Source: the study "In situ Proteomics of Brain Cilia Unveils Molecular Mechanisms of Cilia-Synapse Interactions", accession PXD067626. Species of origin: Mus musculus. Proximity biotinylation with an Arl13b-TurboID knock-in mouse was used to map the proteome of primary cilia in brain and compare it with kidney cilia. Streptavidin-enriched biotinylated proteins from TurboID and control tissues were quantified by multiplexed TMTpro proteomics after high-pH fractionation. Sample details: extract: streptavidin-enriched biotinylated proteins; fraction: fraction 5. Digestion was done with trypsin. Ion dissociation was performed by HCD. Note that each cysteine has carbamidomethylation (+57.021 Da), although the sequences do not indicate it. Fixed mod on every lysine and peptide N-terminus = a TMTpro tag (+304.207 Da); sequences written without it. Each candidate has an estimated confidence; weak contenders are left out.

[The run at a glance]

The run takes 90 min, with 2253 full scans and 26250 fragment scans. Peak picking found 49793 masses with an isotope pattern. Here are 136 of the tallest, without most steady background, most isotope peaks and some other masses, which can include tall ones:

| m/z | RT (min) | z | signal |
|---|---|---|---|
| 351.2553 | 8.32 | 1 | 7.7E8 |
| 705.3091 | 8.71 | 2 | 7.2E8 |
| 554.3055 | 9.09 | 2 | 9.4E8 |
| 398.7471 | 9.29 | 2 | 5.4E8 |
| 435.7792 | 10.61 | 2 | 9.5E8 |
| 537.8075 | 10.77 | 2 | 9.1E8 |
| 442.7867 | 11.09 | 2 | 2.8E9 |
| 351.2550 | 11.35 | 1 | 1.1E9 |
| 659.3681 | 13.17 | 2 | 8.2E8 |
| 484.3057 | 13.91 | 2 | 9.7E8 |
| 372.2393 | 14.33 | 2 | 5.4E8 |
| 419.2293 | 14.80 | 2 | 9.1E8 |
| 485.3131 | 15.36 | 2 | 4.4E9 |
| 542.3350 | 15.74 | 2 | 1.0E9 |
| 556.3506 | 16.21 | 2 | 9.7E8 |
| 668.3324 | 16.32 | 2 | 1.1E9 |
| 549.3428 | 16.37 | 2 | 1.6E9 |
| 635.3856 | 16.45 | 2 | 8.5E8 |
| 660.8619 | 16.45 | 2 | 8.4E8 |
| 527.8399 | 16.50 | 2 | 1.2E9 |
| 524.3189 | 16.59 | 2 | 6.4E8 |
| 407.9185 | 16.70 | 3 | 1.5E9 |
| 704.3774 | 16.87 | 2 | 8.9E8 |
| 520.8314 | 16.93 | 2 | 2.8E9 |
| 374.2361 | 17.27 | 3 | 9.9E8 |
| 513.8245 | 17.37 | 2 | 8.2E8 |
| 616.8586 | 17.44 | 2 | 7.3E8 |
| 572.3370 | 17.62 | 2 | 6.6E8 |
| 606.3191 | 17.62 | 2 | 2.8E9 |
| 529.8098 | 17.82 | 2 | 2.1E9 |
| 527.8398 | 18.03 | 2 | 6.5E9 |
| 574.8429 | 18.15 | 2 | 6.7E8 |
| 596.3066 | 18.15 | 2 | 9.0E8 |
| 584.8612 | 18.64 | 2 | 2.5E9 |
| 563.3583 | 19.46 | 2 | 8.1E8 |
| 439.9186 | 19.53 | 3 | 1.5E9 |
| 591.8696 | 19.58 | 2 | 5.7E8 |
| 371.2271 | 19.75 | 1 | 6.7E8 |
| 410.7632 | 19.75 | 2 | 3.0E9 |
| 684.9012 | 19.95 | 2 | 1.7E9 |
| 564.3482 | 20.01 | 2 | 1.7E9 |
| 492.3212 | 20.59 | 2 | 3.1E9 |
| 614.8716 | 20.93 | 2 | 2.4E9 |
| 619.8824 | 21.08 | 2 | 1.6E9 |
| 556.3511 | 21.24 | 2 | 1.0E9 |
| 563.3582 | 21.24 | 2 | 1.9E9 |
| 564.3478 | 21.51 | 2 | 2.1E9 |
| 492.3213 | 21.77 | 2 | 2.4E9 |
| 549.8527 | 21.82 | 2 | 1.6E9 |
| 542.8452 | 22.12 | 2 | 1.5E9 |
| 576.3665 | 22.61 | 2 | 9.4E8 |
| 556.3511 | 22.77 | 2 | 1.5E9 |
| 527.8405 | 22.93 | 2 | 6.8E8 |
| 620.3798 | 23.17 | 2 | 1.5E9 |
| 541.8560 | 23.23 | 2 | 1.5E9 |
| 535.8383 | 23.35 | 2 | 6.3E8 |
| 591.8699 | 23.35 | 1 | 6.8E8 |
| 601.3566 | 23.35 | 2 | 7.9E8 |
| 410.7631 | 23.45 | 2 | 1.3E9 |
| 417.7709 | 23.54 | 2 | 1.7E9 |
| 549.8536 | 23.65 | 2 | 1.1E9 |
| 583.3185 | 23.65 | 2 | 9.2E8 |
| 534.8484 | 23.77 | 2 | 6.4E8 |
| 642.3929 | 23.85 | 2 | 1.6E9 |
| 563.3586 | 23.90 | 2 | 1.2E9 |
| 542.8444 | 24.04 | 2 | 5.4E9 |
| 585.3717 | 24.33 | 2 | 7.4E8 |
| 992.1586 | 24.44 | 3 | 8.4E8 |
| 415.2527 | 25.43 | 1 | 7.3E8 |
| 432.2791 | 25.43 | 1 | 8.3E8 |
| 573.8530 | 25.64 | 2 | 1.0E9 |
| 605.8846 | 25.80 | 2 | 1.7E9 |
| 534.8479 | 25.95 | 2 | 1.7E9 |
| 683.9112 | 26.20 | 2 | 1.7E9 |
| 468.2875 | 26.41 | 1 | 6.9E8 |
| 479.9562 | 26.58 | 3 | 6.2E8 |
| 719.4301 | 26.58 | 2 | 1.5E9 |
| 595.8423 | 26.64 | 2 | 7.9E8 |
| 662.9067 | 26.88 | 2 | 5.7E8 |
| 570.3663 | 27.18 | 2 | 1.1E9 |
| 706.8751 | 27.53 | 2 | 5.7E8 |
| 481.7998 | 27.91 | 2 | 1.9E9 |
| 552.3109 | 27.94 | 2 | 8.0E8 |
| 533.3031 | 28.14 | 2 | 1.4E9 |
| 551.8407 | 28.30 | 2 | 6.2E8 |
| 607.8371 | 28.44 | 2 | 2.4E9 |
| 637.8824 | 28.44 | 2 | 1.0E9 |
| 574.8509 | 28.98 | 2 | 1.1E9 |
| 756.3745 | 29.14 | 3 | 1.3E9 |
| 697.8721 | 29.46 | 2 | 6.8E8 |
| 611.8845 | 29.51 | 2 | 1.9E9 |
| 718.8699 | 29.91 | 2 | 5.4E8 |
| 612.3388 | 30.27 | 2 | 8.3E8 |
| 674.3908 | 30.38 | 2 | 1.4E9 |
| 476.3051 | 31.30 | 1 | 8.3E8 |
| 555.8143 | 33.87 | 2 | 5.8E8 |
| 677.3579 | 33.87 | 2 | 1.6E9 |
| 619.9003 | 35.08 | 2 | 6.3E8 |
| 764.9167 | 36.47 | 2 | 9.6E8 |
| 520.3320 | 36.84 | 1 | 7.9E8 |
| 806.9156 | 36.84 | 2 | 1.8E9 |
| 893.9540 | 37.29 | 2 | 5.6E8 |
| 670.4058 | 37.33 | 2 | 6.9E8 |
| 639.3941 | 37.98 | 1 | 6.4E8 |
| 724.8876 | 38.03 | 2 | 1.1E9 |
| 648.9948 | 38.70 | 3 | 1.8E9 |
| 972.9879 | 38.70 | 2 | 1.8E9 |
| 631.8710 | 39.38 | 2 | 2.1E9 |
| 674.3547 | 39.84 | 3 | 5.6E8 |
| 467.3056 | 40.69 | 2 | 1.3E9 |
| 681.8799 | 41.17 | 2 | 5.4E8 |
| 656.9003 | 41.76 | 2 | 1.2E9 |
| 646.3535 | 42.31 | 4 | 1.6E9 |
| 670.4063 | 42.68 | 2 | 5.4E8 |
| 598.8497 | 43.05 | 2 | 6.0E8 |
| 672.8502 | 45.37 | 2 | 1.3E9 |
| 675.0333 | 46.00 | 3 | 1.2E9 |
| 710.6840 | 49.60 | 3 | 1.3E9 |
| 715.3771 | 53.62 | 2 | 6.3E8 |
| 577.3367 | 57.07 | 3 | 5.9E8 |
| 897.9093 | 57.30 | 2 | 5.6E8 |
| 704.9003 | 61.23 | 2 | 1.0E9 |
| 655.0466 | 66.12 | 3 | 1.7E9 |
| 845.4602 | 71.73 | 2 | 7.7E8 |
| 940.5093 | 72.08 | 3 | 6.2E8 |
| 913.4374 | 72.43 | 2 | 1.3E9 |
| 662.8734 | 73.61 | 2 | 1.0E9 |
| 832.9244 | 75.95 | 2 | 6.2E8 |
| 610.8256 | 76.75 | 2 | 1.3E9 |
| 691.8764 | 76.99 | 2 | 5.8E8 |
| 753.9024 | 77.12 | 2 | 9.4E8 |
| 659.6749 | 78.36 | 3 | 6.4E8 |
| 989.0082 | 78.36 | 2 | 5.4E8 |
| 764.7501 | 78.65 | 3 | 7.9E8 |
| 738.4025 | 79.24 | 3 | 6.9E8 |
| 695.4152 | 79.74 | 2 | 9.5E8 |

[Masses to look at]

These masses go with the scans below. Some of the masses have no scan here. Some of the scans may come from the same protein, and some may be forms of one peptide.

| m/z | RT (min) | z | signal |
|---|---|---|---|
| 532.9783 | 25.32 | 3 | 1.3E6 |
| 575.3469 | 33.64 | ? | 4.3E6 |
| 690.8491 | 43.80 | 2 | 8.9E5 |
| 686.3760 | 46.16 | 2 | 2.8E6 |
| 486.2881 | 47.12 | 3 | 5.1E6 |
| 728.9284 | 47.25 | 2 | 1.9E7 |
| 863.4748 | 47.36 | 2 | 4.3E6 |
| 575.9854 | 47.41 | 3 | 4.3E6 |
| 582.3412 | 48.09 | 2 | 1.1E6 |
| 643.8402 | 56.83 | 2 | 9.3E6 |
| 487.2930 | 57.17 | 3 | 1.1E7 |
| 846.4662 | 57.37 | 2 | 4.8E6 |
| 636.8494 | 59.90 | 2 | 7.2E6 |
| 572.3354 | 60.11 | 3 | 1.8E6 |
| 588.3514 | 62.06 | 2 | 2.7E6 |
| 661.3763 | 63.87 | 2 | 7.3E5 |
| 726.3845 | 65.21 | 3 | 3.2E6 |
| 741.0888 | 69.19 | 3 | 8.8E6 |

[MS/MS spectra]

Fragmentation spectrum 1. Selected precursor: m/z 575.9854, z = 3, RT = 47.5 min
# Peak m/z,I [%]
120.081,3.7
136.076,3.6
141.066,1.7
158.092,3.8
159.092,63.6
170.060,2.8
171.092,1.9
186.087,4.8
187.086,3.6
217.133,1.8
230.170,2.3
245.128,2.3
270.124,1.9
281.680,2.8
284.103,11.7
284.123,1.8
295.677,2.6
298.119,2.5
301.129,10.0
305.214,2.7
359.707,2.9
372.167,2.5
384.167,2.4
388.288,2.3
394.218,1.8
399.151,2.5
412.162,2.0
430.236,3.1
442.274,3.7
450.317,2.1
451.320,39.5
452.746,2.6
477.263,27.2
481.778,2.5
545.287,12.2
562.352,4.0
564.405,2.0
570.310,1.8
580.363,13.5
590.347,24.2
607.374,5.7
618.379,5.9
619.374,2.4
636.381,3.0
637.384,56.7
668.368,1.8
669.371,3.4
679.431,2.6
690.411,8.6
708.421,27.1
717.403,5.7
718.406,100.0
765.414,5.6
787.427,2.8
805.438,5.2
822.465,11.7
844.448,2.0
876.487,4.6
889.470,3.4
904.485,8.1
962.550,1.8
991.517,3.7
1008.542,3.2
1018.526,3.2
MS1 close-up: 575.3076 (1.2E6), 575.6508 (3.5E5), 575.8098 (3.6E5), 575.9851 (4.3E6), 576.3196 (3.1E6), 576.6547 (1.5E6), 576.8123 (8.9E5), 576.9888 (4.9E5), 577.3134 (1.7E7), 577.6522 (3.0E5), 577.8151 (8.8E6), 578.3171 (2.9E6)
Ions assigned: 451.320 = y_1 | 580.363 = y_2 | 637.384 = y_3 | 708.421 = y_4 | 822.465 = y_5 | 1008.542 = y_6 | 477.263 = b_2 | 590.347 = b_3 | 718.406 = b_4 | 904.485 = b_5 | 1018.526 = b_6 | 281.680 = y_2-H2O^2 | 619.374 = y_3-H2O | 690.411 = y_4-H2O | 805.438 = y_5-NH3 | 991.517 = y_6-NH3 | 562.352 = a_3 | 876.487 = a_5 | 570.310 = prec-NH3^3 | 158.092 = int NA-CO | 186.087 = int NA | 301.129 = int WN | 372.167 = int WNA | 159.092 = imm(W) | 305.214 = whole tag
Rank 1: GDLQWNAGEK
Match probability: 99%

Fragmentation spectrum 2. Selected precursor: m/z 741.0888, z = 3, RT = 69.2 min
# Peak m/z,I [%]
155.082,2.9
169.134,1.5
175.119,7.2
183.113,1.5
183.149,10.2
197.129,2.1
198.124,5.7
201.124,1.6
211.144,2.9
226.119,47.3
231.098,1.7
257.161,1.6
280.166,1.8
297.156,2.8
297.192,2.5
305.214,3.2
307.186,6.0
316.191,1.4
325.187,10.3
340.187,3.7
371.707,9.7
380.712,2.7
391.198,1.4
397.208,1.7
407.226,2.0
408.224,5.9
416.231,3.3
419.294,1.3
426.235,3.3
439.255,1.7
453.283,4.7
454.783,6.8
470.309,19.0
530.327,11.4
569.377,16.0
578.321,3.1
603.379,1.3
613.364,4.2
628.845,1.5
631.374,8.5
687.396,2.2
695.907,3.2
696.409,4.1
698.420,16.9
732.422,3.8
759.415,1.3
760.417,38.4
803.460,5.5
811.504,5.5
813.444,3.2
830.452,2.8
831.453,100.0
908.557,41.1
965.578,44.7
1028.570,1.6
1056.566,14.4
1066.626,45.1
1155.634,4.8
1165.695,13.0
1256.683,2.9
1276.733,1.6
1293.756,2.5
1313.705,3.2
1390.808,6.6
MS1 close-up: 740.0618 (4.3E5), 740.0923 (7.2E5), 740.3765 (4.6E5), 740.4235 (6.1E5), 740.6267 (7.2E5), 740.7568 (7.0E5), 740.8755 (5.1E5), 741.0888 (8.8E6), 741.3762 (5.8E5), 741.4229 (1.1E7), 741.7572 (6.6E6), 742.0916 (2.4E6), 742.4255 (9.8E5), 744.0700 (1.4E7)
Ions assigned: 175.119 = y_1 | 470.309 = y_4 | 569.377 = y_5 | 698.420 = y_6 | 811.504 = y_7 | 908.557 = y_8 | 454.783 = y_8^2 | 965.578 = y_9 | 1066.626 = y_10 | 1165.695 = y_11 | 1293.756 = y_12 | 1390.808 = y_13 | 695.907 = y_13^2 | 530.327 = b_2 | 631.374 = b_3 | 760.417 = b_4 | 831.453 = b_5 | 1056.566 = b_7 | 1155.634 = b_8 | 1256.683 = b_9 | 1313.705 = b_10 | 257.161 = y_2-NH3 | 453.283 = y_4-NH3 | 1276.733 = y_12-NH3 | 687.396 = y_13-NH3^2 | 613.364 = b_3-H2O | 813.444 = b_5-H2O | 603.379 = a_3 | 732.422 = a_4 | 803.460 = a_5 | 1028.570 = a_7 | 155.082 = int GP | 169.134 = int VP-CO | 183.113 = int VT-H2O | 183.149 = int PI-CO | 197.129 = int VP | 198.124 = int PQ-CO | 201.124 = int VT | 211.144 = int PI | 226.119 = int PQ | 231.098 = int TE | 297.156 = int APQ | 325.187 = int PQV | 340.187 = int PIE | 397.208 = int GPIE | 426.235 = int PQVT | 439.255 = int PIEV | 305.214 = whole tag | 696.409 = y_13^2 iso1
Rank 1: PQTEAPQVTGPIEVPVVR
Match probability: 99%

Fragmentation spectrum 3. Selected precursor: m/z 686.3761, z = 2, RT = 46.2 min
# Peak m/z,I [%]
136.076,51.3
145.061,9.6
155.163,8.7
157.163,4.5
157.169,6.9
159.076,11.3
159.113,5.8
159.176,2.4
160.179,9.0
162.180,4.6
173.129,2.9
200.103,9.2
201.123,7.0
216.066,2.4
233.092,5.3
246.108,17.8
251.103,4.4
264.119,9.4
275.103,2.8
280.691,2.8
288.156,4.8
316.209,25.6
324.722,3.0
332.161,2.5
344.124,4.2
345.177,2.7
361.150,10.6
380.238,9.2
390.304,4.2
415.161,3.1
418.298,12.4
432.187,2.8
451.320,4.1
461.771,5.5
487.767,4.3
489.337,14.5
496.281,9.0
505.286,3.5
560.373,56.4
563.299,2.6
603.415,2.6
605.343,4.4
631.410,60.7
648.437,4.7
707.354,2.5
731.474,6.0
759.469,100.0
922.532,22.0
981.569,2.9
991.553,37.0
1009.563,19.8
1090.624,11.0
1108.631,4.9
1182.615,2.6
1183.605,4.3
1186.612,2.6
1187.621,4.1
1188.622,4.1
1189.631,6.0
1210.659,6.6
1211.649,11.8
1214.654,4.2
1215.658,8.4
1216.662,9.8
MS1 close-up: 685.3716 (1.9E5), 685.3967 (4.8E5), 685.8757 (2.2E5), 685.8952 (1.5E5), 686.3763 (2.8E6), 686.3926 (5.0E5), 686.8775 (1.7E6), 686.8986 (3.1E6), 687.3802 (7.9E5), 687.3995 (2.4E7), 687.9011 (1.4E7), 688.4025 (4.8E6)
Ions assigned: 264.119 = y_3 | 418.298 = b_1 | 489.337 = b_2 | 560.373 = b_3 | 631.410 = b_4 | 759.469 = b_5 | 922.532 = b_6 | 1009.563 = b_7 | 1108.631 = b_8 | 145.061 = y_2-H2O | 246.108 = y_3-H2O | 345.177 = y_4-H2O | 991.553 = b_7-H2O | 1090.624 = b_8-H2O | 390.304 = a_1 | 603.415 = a_4 | 731.474 = a_5 | 981.569 = a_7 | 159.076 = int TG | 173.129 = int VT-CO | 200.103 = int AQ | 201.123 = int VT | 233.092 = int YS-H2O | 251.103 = int YS | 288.156 = int SVT | 136.076 = imm(Y)
Rank 1: IAAAQYSVTGS
Match probability: 99%

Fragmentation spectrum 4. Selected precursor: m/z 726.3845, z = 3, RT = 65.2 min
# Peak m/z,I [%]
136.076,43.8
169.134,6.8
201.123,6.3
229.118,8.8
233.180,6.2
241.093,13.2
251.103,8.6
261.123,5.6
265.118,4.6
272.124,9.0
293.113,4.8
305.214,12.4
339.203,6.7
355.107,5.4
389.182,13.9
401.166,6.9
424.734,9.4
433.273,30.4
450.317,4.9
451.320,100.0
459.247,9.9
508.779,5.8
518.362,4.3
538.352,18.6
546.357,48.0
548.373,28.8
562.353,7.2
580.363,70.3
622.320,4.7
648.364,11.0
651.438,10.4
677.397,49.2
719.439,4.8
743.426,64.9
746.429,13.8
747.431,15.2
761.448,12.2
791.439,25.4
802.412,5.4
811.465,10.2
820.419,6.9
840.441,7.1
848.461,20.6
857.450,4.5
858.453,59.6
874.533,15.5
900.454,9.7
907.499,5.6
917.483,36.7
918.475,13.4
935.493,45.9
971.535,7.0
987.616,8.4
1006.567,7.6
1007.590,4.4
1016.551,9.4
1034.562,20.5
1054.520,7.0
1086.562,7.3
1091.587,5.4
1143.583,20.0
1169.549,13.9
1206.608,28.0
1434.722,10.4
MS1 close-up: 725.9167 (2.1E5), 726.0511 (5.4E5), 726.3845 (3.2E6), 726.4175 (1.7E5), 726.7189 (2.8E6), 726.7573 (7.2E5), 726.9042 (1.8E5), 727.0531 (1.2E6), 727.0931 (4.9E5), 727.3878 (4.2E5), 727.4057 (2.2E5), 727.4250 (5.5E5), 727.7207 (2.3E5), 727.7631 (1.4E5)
Ions assigned: 451.320 = y_1 | 580.363 = y_2 | 743.426 = y_3 | 858.453 = y_4 | 971.535 = y_5 | 1086.562 = y_6 | 1143.583 = y_7 | 433.273 = b_1 | 546.357 = b_2 | 677.397 = b_3 | 791.439 = b_4 | 848.461 = b_5 | 935.493 = b_6 | 1034.562 = b_7 | 1091.587 = b_8 | 1206.608 = b_9 | 1434.722 = b_11 | 562.353 = y_2-H2O | 840.441 = y_4-H2O | 917.483 = b_6-H2O | 918.475 = b_6-NH3 | 1016.551 = b_7-H2O | 518.362 = a_2 | 907.499 = a_6 | 1006.567 = a_7 | 201.123 = int DL-CO | 229.118 = int DL | 265.118 = int YE-CO | 272.124 = int VGD | 293.113 = int YE | 401.166 = int GDLD | 136.076 = imm(Y) | 305.214 = whole tag
Rank 1: QLMNGSVGDLDYEK
Match probability: 99%

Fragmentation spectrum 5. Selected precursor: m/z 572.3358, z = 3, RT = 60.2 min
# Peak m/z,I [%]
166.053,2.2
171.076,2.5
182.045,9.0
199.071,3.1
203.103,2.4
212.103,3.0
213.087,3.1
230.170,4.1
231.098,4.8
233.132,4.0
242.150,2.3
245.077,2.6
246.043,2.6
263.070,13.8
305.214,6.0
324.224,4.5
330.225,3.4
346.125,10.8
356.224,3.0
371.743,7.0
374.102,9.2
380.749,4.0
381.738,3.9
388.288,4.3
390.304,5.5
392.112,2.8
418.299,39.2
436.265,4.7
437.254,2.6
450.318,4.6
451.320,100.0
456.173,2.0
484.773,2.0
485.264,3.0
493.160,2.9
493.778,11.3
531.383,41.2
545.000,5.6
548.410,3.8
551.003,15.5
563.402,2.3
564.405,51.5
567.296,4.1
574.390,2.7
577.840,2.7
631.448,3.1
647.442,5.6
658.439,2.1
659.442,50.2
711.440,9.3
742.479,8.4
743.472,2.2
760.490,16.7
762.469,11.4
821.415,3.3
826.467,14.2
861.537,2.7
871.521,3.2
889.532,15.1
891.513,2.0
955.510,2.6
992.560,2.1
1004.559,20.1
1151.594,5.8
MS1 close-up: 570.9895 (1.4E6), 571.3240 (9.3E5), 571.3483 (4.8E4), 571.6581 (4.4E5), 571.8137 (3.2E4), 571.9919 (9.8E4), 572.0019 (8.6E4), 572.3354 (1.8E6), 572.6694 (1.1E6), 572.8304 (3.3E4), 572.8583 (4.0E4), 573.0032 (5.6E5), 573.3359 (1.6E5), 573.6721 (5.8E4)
Ions assigned: 451.320 = y_1 | 564.405 = y_2 | 711.440 = y_3 | 356.224 = y_3^2 | 826.467 = y_4 | 955.510 = y_5 | 418.299 = b_1 | 531.383 = b_2 | 659.442 = b_3 | 760.490 = b_4 | 889.532 = b_5 | 1004.559 = b_6 | 1151.594 = b_7 | 647.442 = y_3-CH4SO | 324.224 = y_3-CH4SO^2 | 762.469 = y_4-CH4SO | 891.513 = y_5-CH4SO | 992.560 = y_6-CH4SO | 742.479 = b_4-H2O | 871.521 = b_5-H2O | 390.304 = a_1 | 631.448 = a_3 | 861.537 = a_5 | 551.003 = prec-CH4SO^3 | 203.103 = int TE-CO | 213.087 = int TE-H2O | 231.098 = int TE | 242.150 = int LQ | 245.077 = int ED | 263.070 = int DM(ox) | 346.125 = int TED | 374.102 = int EDM(ox)-H2O | 392.112 = int EDM(ox) | 493.160 = int TEDM(ox) | 305.214 = whole tag
Rank 1: ILQTEDM(ox)LK
Match probability: 99%

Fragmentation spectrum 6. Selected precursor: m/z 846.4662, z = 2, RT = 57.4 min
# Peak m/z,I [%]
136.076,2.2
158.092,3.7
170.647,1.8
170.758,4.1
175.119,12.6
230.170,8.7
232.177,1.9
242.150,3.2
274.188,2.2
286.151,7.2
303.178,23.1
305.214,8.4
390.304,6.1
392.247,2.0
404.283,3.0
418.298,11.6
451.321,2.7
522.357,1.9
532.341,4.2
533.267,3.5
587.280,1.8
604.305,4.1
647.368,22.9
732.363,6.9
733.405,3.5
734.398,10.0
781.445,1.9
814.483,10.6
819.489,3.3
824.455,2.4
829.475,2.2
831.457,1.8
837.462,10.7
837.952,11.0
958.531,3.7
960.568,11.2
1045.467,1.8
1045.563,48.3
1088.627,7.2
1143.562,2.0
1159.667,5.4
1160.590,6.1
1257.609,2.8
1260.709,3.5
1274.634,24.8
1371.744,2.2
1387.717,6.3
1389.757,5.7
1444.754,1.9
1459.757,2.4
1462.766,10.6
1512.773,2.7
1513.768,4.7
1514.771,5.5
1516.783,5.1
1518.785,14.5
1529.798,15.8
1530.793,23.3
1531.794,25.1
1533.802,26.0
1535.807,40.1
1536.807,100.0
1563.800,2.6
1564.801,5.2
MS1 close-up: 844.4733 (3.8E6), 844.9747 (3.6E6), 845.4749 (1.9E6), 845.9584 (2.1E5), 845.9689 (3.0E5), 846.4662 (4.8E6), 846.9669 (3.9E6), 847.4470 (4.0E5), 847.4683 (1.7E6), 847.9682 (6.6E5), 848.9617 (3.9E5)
Ions assigned: 175.119 = y_1 | 303.178 = y_2 | 533.267 = y_4 | 604.305 = y_5 | 732.363 = y_6 | 958.531 = y_8 | 1045.563 = y_9 | 1160.590 = y_10 | 1274.634 = y_11 | 418.298 = b_1 | 532.341 = b_2 | 647.368 = b_3 | 734.398 = b_4 | 960.568 = b_6 | 1088.627 = b_7 | 1159.667 = b_8 | 1260.709 = b_9 | 1389.757 = b_10 | 158.092 = y_1-NH3 | 286.151 = y_2-NH3 | 587.280 = y_5-NH3 | 1143.562 = y_10-NH3 | 1257.609 = y_11-NH3 | 829.475 = b_5-H2O | 1371.744 = b_10-H2O | 390.304 = a_1 | 837.462 = prec-H2O^2 | 837.952 = prec-NH3^2 | 242.150 = int LQ | 305.214 = whole tag
Rank 1: LNDSILQATEQR
Match probability: 99%

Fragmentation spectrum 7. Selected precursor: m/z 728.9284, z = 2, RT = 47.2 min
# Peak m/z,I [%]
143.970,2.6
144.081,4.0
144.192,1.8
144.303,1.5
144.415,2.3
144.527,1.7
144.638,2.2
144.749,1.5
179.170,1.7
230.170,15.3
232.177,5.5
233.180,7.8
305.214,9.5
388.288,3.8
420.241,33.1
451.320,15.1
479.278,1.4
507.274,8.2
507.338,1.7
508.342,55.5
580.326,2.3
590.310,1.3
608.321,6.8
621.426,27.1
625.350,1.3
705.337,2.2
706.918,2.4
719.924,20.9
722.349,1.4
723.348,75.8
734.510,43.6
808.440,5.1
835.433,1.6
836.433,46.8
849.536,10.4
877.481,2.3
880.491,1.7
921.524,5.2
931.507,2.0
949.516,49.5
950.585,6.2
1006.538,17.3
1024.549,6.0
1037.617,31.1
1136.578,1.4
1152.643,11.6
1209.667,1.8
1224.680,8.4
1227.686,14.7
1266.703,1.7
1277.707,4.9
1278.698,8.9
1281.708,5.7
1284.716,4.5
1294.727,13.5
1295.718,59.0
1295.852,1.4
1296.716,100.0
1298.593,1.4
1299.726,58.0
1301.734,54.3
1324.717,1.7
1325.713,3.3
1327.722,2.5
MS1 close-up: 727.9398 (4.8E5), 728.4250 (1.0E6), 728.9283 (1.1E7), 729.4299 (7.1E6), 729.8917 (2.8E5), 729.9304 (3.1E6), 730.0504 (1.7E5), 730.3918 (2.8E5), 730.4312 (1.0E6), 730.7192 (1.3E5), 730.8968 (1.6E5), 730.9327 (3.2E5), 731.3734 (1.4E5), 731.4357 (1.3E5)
Ions assigned: 451.320 = y_1 | 508.342 = y_2 | 621.426 = y_3 | 734.510 = y_4 | 849.536 = y_5 | 950.585 = y_6 | 1037.617 = y_7 | 420.241 = b_1 | 507.274 = b_2 | 608.321 = b_3 | 723.348 = b_4 | 836.433 = b_5 | 949.516 = b_6 | 1006.538 = b_7 | 590.310 = b_3-H2O | 705.337 = b_4-H2O | 931.507 = b_6-H2O | 479.278 = a_2 | 580.326 = a_3 | 808.440 = a_5 | 921.524 = a_6 | 719.924 = prec-H2O^2 | 305.214 = whole tag
Rank 1: DSTDLLGK
Match probability: 99%

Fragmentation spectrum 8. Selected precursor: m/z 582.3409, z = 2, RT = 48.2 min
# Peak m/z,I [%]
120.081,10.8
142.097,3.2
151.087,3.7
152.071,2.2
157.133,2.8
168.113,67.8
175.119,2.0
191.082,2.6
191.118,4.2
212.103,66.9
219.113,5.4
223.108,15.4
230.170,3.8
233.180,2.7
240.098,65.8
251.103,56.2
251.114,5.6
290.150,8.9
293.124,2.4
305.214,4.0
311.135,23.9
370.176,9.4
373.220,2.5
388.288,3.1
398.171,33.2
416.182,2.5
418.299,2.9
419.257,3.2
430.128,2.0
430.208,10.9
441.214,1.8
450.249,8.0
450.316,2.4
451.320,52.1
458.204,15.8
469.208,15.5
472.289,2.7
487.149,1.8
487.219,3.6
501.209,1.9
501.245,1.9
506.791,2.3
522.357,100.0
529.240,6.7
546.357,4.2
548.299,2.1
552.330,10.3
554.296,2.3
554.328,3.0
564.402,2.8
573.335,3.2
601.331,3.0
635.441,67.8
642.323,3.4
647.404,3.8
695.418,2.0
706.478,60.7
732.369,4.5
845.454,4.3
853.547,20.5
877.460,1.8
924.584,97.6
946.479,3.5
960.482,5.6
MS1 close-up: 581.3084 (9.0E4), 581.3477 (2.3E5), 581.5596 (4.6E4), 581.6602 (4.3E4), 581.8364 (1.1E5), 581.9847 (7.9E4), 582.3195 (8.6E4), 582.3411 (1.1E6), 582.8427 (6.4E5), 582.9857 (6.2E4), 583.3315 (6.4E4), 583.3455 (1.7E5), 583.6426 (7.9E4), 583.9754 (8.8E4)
Ions assigned: no assignments
Rank 1: unidentified
Several fragments fit a peptide of similar m/z: LQTHDIMEVPTR (3+, m/z 581.98): 175.119 = y_1 | 373.220 = y_3 | 472.289 = y_4 | 546.357 = b_2 | 601.331 = y_5 | 647.404 = b_3 | 732.369 = y_6 | 845.454 = y_7 | 960.482 = y_8

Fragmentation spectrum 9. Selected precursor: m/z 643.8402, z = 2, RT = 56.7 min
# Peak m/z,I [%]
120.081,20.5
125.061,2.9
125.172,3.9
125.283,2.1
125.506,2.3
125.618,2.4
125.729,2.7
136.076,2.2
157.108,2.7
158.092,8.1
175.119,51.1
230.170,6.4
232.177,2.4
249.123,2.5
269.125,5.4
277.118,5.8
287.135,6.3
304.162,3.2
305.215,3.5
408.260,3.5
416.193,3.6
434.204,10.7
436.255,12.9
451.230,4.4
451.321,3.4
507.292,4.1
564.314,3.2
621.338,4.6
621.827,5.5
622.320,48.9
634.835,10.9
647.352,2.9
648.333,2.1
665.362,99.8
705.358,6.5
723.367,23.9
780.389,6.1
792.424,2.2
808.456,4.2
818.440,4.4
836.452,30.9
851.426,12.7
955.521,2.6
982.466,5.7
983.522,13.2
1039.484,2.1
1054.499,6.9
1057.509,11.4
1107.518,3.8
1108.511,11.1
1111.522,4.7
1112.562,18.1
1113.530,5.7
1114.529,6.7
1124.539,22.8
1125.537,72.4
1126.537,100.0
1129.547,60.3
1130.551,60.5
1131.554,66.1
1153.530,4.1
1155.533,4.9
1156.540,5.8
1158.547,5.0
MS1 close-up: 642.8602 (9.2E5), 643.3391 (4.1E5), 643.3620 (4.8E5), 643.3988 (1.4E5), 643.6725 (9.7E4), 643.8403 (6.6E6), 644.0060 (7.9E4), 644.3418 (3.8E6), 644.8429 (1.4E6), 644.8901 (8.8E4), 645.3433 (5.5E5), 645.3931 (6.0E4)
Ions assigned: 175.119 = y_1 | 304.162 = y_2 | 451.230 = y_3 | 564.314 = y_4 | 665.362 = y_5 | 780.389 = y_6 | 851.426 = y_7 | 436.255 = b_1 | 507.292 = b_2 | 622.320 = b_3 | 723.367 = b_4 | 836.452 = b_5 | 983.522 = b_6 | 1112.562 = b_7 | 157.108 = y_1-H2O | 158.092 = y_1-NH3 | 287.135 = y_2-NH3 | 434.204 = y_3-NH3 | 647.352 = y_5-H2O | 648.333 = y_5-NH3 | 705.358 = b_4-H2O | 818.440 = b_5-H2O | 408.260 = a_1 | 808.456 = a_5 | 955.521 = a_6 | 634.835 = prec-H2O^2 | 249.123 = int FE-CO | 277.118 = int FE | 120.081 = imm(F) | 305.215 = whole tag
Rank 1: MADTLFER
Match probability: 99%

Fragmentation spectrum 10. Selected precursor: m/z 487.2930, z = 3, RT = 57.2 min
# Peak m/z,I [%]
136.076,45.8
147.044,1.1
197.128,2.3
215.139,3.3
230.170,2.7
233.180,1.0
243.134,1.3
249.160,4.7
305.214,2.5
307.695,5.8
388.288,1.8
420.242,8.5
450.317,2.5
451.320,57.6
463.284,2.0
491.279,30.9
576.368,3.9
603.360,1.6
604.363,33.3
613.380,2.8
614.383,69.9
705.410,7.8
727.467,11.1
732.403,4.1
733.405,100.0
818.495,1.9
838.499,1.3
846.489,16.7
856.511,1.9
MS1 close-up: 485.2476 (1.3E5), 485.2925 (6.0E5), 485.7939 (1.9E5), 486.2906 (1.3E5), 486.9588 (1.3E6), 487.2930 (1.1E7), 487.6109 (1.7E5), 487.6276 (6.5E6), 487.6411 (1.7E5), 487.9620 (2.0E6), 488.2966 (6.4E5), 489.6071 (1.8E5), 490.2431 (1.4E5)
Ions assigned: 451.320 = y_1 | 614.383 = y_2 | 307.695 = y_2^2 | 727.467 = y_3 | 856.511 = y_4 | 420.242 = b_1 | 491.279 = b_2 | 604.363 = b_3 | 733.405 = b_4 | 846.489 = b_5 | 838.499 = y_4-H2O | 463.284 = a_2 | 576.368 = a_3 | 705.410 = a_4 | 818.495 = a_5 | 215.139 = int LE-CO | 243.134 = int LE | 136.076 = imm(Y) | 305.214 = whole tag
Rank 1: DALEIYK
Match probability: 98%

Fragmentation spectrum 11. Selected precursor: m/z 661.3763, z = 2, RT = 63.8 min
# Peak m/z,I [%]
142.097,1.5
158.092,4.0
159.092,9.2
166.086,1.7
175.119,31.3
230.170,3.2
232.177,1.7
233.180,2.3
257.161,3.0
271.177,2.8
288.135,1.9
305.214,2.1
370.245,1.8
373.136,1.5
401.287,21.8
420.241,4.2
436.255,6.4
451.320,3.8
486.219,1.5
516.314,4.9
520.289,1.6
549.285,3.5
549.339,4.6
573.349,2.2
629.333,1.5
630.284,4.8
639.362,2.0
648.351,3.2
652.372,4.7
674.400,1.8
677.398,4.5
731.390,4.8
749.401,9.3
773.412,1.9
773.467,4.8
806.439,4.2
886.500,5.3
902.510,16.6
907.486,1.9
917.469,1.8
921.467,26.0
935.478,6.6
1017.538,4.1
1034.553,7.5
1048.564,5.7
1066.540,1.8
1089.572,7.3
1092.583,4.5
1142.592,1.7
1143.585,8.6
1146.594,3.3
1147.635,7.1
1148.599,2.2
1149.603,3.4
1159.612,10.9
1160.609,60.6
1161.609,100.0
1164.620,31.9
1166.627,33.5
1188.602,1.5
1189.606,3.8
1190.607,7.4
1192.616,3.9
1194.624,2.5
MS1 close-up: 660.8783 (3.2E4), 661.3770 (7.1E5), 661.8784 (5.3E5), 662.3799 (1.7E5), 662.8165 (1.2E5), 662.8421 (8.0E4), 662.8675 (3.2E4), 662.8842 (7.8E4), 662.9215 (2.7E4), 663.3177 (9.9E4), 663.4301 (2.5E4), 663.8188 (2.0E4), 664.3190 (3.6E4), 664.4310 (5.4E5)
Ions assigned: 175.119 = y_1 | 573.349 = y_4 | 674.400 = y_5 | 773.467 = y_6 | 902.510 = y_7 | 420.241 = b_1 | 549.285 = b_2 | 648.351 = b_3 | 749.401 = b_4 | 935.478 = b_5 | 1048.564 = b_6 | 1147.635 = b_7 | 158.092 = y_1-NH3 | 257.161 = y_2-NH3 | 370.245 = y_3-NH3 | 731.390 = b_4-H2O | 917.469 = b_5-H2O | 907.486 = a_5 | 652.372 = prec-H2O^2 | 159.092 = imm(W) | 305.214 = whole tag
Rank 1: DEVTWLVR
Match probability: 99%

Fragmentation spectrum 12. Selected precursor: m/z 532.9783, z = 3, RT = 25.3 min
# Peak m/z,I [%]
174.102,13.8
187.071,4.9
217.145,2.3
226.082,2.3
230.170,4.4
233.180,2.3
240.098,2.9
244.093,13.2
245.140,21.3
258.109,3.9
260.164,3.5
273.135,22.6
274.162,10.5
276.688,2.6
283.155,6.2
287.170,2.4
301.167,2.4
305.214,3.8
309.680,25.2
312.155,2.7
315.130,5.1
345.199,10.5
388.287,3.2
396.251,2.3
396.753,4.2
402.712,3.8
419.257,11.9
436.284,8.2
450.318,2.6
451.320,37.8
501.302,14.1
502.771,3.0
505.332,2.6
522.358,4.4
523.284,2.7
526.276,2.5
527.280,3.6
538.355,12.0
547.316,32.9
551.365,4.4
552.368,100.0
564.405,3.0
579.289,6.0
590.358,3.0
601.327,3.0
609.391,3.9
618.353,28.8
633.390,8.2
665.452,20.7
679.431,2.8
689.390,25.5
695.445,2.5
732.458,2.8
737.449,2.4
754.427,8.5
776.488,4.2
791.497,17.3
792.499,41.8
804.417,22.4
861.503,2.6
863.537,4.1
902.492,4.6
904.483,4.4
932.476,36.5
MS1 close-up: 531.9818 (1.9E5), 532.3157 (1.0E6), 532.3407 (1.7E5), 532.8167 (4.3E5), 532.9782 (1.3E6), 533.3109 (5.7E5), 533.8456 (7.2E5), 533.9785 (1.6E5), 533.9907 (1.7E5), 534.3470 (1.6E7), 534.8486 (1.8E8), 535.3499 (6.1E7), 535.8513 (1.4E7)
Ions assigned: 451.320 = y_1 | 552.368 = y_2 | 276.688 = y_2^2 | 665.452 = y_3 | 419.257 = b_1 | 547.316 = b_2 | 618.353 = b_3 | 689.390 = b_4 | 804.417 = b_5 | 932.476 = b_6 | 776.488 = y_4-NH3 | 601.327 = b_3-NH3 | 590.358 = a_3 | 904.483 = a_6 | 187.071 = int AD | 244.093 = int DQ | 258.109 = int AAD | 315.130 = int ADQ | 305.214 = whole tag
Rank 1: NQAADQITK
Match probability: 99%

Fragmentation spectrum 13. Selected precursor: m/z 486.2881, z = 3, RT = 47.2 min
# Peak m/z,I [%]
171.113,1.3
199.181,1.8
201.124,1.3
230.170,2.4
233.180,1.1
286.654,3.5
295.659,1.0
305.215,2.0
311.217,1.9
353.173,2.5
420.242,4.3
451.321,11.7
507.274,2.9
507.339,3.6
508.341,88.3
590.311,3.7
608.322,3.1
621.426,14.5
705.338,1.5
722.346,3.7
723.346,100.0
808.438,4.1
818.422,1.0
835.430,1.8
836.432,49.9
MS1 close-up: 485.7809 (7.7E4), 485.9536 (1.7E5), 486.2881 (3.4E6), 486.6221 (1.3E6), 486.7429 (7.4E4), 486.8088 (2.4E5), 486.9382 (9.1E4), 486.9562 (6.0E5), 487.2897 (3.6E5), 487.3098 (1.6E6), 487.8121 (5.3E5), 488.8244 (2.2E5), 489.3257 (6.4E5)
Same neutral mass as scan 7, at another charge and at about the same time. The peaks in common include scan 7's b_1, b_2, b_3, b_4, b_5, y_1, y_2 and y_3.
Ions assigned: 451.321 = y_1 | 508.341 = y_2 | 621.426 = y_3 | 311.217 = y_3^2 | 420.242 = b_1 | 507.274 = b_2 | 608.322 = b_3 | 723.346 = b_4 | 836.432 = b_5 | 590.311 = b_3-H2O | 705.338 = b_4-H2O | 818.422 = b_5-H2O | 808.438 = a_5 | 171.113 = int LG | 305.215 = whole tag
Rank 1: DSTDLLGK
Match probability: 99%

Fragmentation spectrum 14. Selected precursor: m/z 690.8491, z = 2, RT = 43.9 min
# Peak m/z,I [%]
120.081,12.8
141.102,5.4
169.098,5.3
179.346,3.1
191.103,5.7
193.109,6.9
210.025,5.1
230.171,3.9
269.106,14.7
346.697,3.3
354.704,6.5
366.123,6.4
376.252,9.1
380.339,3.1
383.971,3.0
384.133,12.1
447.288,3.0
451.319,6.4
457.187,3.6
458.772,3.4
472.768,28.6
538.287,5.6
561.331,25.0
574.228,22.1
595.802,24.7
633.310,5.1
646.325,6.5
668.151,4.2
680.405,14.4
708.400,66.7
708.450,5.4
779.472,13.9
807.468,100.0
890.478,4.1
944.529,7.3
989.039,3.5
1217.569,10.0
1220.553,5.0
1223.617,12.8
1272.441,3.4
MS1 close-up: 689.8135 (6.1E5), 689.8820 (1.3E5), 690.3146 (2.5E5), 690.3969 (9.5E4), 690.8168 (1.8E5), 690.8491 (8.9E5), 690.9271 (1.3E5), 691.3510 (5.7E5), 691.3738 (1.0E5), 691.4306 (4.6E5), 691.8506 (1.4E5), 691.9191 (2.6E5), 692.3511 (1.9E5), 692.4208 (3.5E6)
Ions assigned: 191.103 = y_2 | 574.228 = y_5 | 376.252 = b_1 | 447.288 = b_2 | 561.331 = b_3 | 708.400 = b_4 | 807.468 = b_5 | 944.529 = b_6 | 472.768 = b_6^2 | 538.287 = b_7^2 | 595.802 = b_8^2 | 646.325 = b_9^2 | 680.405 = a_4 | 779.472 = a_5 | 269.106 = int HM | 384.133 = int HMD | 120.081 = imm(F)
Rank 1: AANFVHMDTA
Match probability: 99%

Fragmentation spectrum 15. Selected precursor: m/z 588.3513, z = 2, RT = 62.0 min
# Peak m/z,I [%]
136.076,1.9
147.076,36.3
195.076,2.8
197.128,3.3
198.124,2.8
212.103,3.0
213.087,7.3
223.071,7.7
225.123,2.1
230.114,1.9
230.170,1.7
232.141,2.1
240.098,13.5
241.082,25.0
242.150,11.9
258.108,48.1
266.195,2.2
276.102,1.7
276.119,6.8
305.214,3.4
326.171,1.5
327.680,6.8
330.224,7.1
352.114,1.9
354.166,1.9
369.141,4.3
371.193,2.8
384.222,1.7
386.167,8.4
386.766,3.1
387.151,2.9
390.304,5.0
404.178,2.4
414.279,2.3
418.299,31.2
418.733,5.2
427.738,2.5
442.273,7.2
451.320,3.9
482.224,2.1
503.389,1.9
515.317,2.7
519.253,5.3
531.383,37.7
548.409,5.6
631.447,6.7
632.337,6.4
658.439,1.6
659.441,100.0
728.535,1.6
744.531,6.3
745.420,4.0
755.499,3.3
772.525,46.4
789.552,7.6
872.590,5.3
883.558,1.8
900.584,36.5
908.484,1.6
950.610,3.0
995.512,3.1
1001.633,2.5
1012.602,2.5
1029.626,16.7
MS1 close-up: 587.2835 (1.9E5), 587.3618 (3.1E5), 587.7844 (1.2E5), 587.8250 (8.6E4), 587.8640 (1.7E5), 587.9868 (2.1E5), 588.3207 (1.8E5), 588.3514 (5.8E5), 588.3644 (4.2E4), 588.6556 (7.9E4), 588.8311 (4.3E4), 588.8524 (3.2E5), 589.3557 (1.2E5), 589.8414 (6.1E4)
Ions assigned: 147.076 = y_1 | 276.119 = y_2 | 404.178 = y_3 | 418.299 = b_1 | 531.383 = b_2 | 659.441 = b_3 | 772.525 = b_4 | 900.584 = b_5 | 1029.626 = b_6 | 258.108 = y_2-H2O | 386.167 = y_3-H2O | 387.151 = y_3-NH3 | 755.499 = b_4-NH3 | 883.558 = b_5-NH3 | 1012.602 = b_6-NH3 | 390.304 = a_1 | 503.389 = a_2 | 631.447 = a_3 | 744.531 = a_4 | 872.590 = a_5 | 1001.633 = a_6 | 242.150 = int LQ | 371.193 = int LQE | 305.214 = whole tag
Rank 1: LLQLQEQ
Match probability: 99%

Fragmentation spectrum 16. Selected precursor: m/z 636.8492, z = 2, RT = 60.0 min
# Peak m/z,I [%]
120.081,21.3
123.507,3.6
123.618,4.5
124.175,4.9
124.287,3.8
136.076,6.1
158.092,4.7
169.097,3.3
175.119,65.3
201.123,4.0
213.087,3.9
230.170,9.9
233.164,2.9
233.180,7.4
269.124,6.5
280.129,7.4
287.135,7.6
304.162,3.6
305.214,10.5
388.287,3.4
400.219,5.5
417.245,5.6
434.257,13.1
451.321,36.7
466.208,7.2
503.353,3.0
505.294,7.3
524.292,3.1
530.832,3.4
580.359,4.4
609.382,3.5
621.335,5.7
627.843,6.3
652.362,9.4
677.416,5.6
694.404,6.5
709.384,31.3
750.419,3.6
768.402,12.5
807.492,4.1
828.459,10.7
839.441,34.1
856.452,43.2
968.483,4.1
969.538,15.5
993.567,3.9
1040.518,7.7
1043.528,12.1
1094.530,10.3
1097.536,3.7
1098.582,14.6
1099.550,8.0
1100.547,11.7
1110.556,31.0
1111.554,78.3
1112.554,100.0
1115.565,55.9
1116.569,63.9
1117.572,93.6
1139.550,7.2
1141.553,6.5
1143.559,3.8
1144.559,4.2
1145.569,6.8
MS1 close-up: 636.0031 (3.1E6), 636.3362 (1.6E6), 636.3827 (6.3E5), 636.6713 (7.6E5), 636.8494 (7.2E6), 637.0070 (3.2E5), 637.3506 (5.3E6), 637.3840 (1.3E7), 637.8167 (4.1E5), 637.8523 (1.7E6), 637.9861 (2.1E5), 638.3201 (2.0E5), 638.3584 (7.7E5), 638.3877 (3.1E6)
Ions assigned: 175.119 = y_1 | 304.162 = y_2 | 417.245 = y_3 | 621.335 = y_5 | 768.402 = y_6 | 839.441 = y_7 | 434.257 = b_1 | 505.294 = b_2 | 652.362 = b_3 | 709.384 = b_4 | 856.452 = b_5 | 969.538 = b_6 | 1098.582 = b_7 | 158.092 = y_1-NH3 | 287.135 = y_2-NH3 | 400.219 = y_3-NH3 | 828.459 = a_5 | 627.843 = prec-H2O^2 | 120.081 = imm(F) | 305.214 = whole tag
Rank 1: EAFGFIER
Match probability: 99%

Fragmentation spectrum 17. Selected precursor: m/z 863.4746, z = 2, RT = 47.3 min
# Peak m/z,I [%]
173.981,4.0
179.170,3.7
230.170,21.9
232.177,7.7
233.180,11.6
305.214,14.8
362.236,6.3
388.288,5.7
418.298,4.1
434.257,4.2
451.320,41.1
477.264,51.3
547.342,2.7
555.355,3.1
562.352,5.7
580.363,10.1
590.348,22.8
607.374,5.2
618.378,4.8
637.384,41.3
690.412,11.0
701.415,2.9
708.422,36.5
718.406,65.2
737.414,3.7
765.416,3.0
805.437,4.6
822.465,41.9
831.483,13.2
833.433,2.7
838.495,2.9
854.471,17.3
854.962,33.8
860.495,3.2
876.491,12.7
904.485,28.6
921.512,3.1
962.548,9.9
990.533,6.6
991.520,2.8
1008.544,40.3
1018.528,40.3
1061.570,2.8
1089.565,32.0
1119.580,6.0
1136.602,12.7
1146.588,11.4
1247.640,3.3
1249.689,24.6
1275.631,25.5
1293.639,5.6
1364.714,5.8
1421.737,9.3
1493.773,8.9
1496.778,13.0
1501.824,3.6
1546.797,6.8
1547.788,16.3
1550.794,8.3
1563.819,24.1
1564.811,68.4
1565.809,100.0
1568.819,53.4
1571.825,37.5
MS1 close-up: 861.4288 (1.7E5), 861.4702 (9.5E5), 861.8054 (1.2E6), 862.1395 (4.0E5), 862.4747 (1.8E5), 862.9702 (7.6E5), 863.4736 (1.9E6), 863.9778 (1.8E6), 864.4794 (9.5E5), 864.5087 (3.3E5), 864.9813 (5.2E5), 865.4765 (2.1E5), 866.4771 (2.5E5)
The same neutral mass as scan 1, in a different charge state and at about the same time. The peaks in common include scan 1's b_5, b_6, y_1, y_2, y_3, y_4, y_5 and y_6.
Ions assigned: 451.320 = y_1 | 580.363 = y_2 | 637.384 = y_3 | 708.422 = y_4 | 822.465 = y_5 | 1008.544 = y_6 | 1136.602 = y_7 | 1249.689 = y_8 | 1364.714 = y_9 | 362.236 = b_1 | 477.264 = b_2 | 590.348 = b_3 | 718.406 = b_4 | 904.485 = b_5 | 1018.528 = b_6 | 1089.565 = b_7 | 1146.588 = b_8 | 1275.631 = b_9 | 690.412 = y_4-H2O | 805.437 = y_5-NH3 | 990.533 = y_6-H2O | 991.520 = y_6-NH3 | 1119.580 = y_7-NH3 | 562.352 = a_3 | 876.491 = a_5 | 1061.570 = a_7 | 1247.640 = a_9 | 854.471 = prec-H2O^2 | 854.962 = prec-NH3^2 | 305.214 = whole tag
Rank 1: GDLQWNAGEK
Match probability: 99%

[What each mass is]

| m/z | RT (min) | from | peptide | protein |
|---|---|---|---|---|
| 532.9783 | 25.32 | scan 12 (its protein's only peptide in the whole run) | NQAADQITK | Suclg2 (rests on one peptide) |
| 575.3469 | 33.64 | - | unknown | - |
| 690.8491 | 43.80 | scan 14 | AANFVHMDTA | Camk4 |
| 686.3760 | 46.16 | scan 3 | IAAAQYSVTGS | Snap91 |
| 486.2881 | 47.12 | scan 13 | DSTDLLGK | Camk4 |
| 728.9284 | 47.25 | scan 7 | DSTDLLGK | Camk4 |
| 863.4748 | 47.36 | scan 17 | GDLQWNAGEK | Snap91 |
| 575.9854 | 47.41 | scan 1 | GDLQWNAGEK | Snap91 |
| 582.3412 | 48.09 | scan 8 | unknown | - |
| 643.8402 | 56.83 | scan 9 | MADTLFER | Snap91 |
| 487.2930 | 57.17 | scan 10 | DALEIYK | Snap91 |
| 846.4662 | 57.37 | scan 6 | LNDSILQATEQR | Dsp |
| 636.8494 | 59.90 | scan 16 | EAFGFIER | Csde1 |
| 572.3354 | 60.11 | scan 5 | ILQTEDM(ox)LK | Dsp |
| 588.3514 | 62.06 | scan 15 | LLQLQEQ | Dsp (or a close relative) |
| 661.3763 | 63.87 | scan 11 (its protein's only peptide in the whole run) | DEVTWLVR | Nckap1l (rests on one peptide) |
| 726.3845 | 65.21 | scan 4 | QLMNGSVGDLDYEK | Sgsm1 |
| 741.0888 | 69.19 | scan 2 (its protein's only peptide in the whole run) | PQTEAPQVTGPIEVPVVR | Crip2 (rests on one peptide) |

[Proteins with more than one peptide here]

- Scans 1, 3, 9, 10 and 17: 4 peptides of Clathrin coat assembly protein AP180 (Snap91, Q61548). These scans cover residues 10-20, 59-66, 232-238 and 776-785 of its 901 residues.
- Scans 5, 6 and 15: 3 peptides of Desmoplakin (Dsp, E9Q557). These scans cover residues 154-160, 789-797 and 1268-1279 of its 2883 residues. 1 of the peptides could also come from a close relative.
- Scans 7, 13 and 14: 2 peptides of Calcium/calmodulin-dependent protein kinase type IV (Camk4, P08414). These scans cover residues 300-309 and 363-370 of its 469 residues.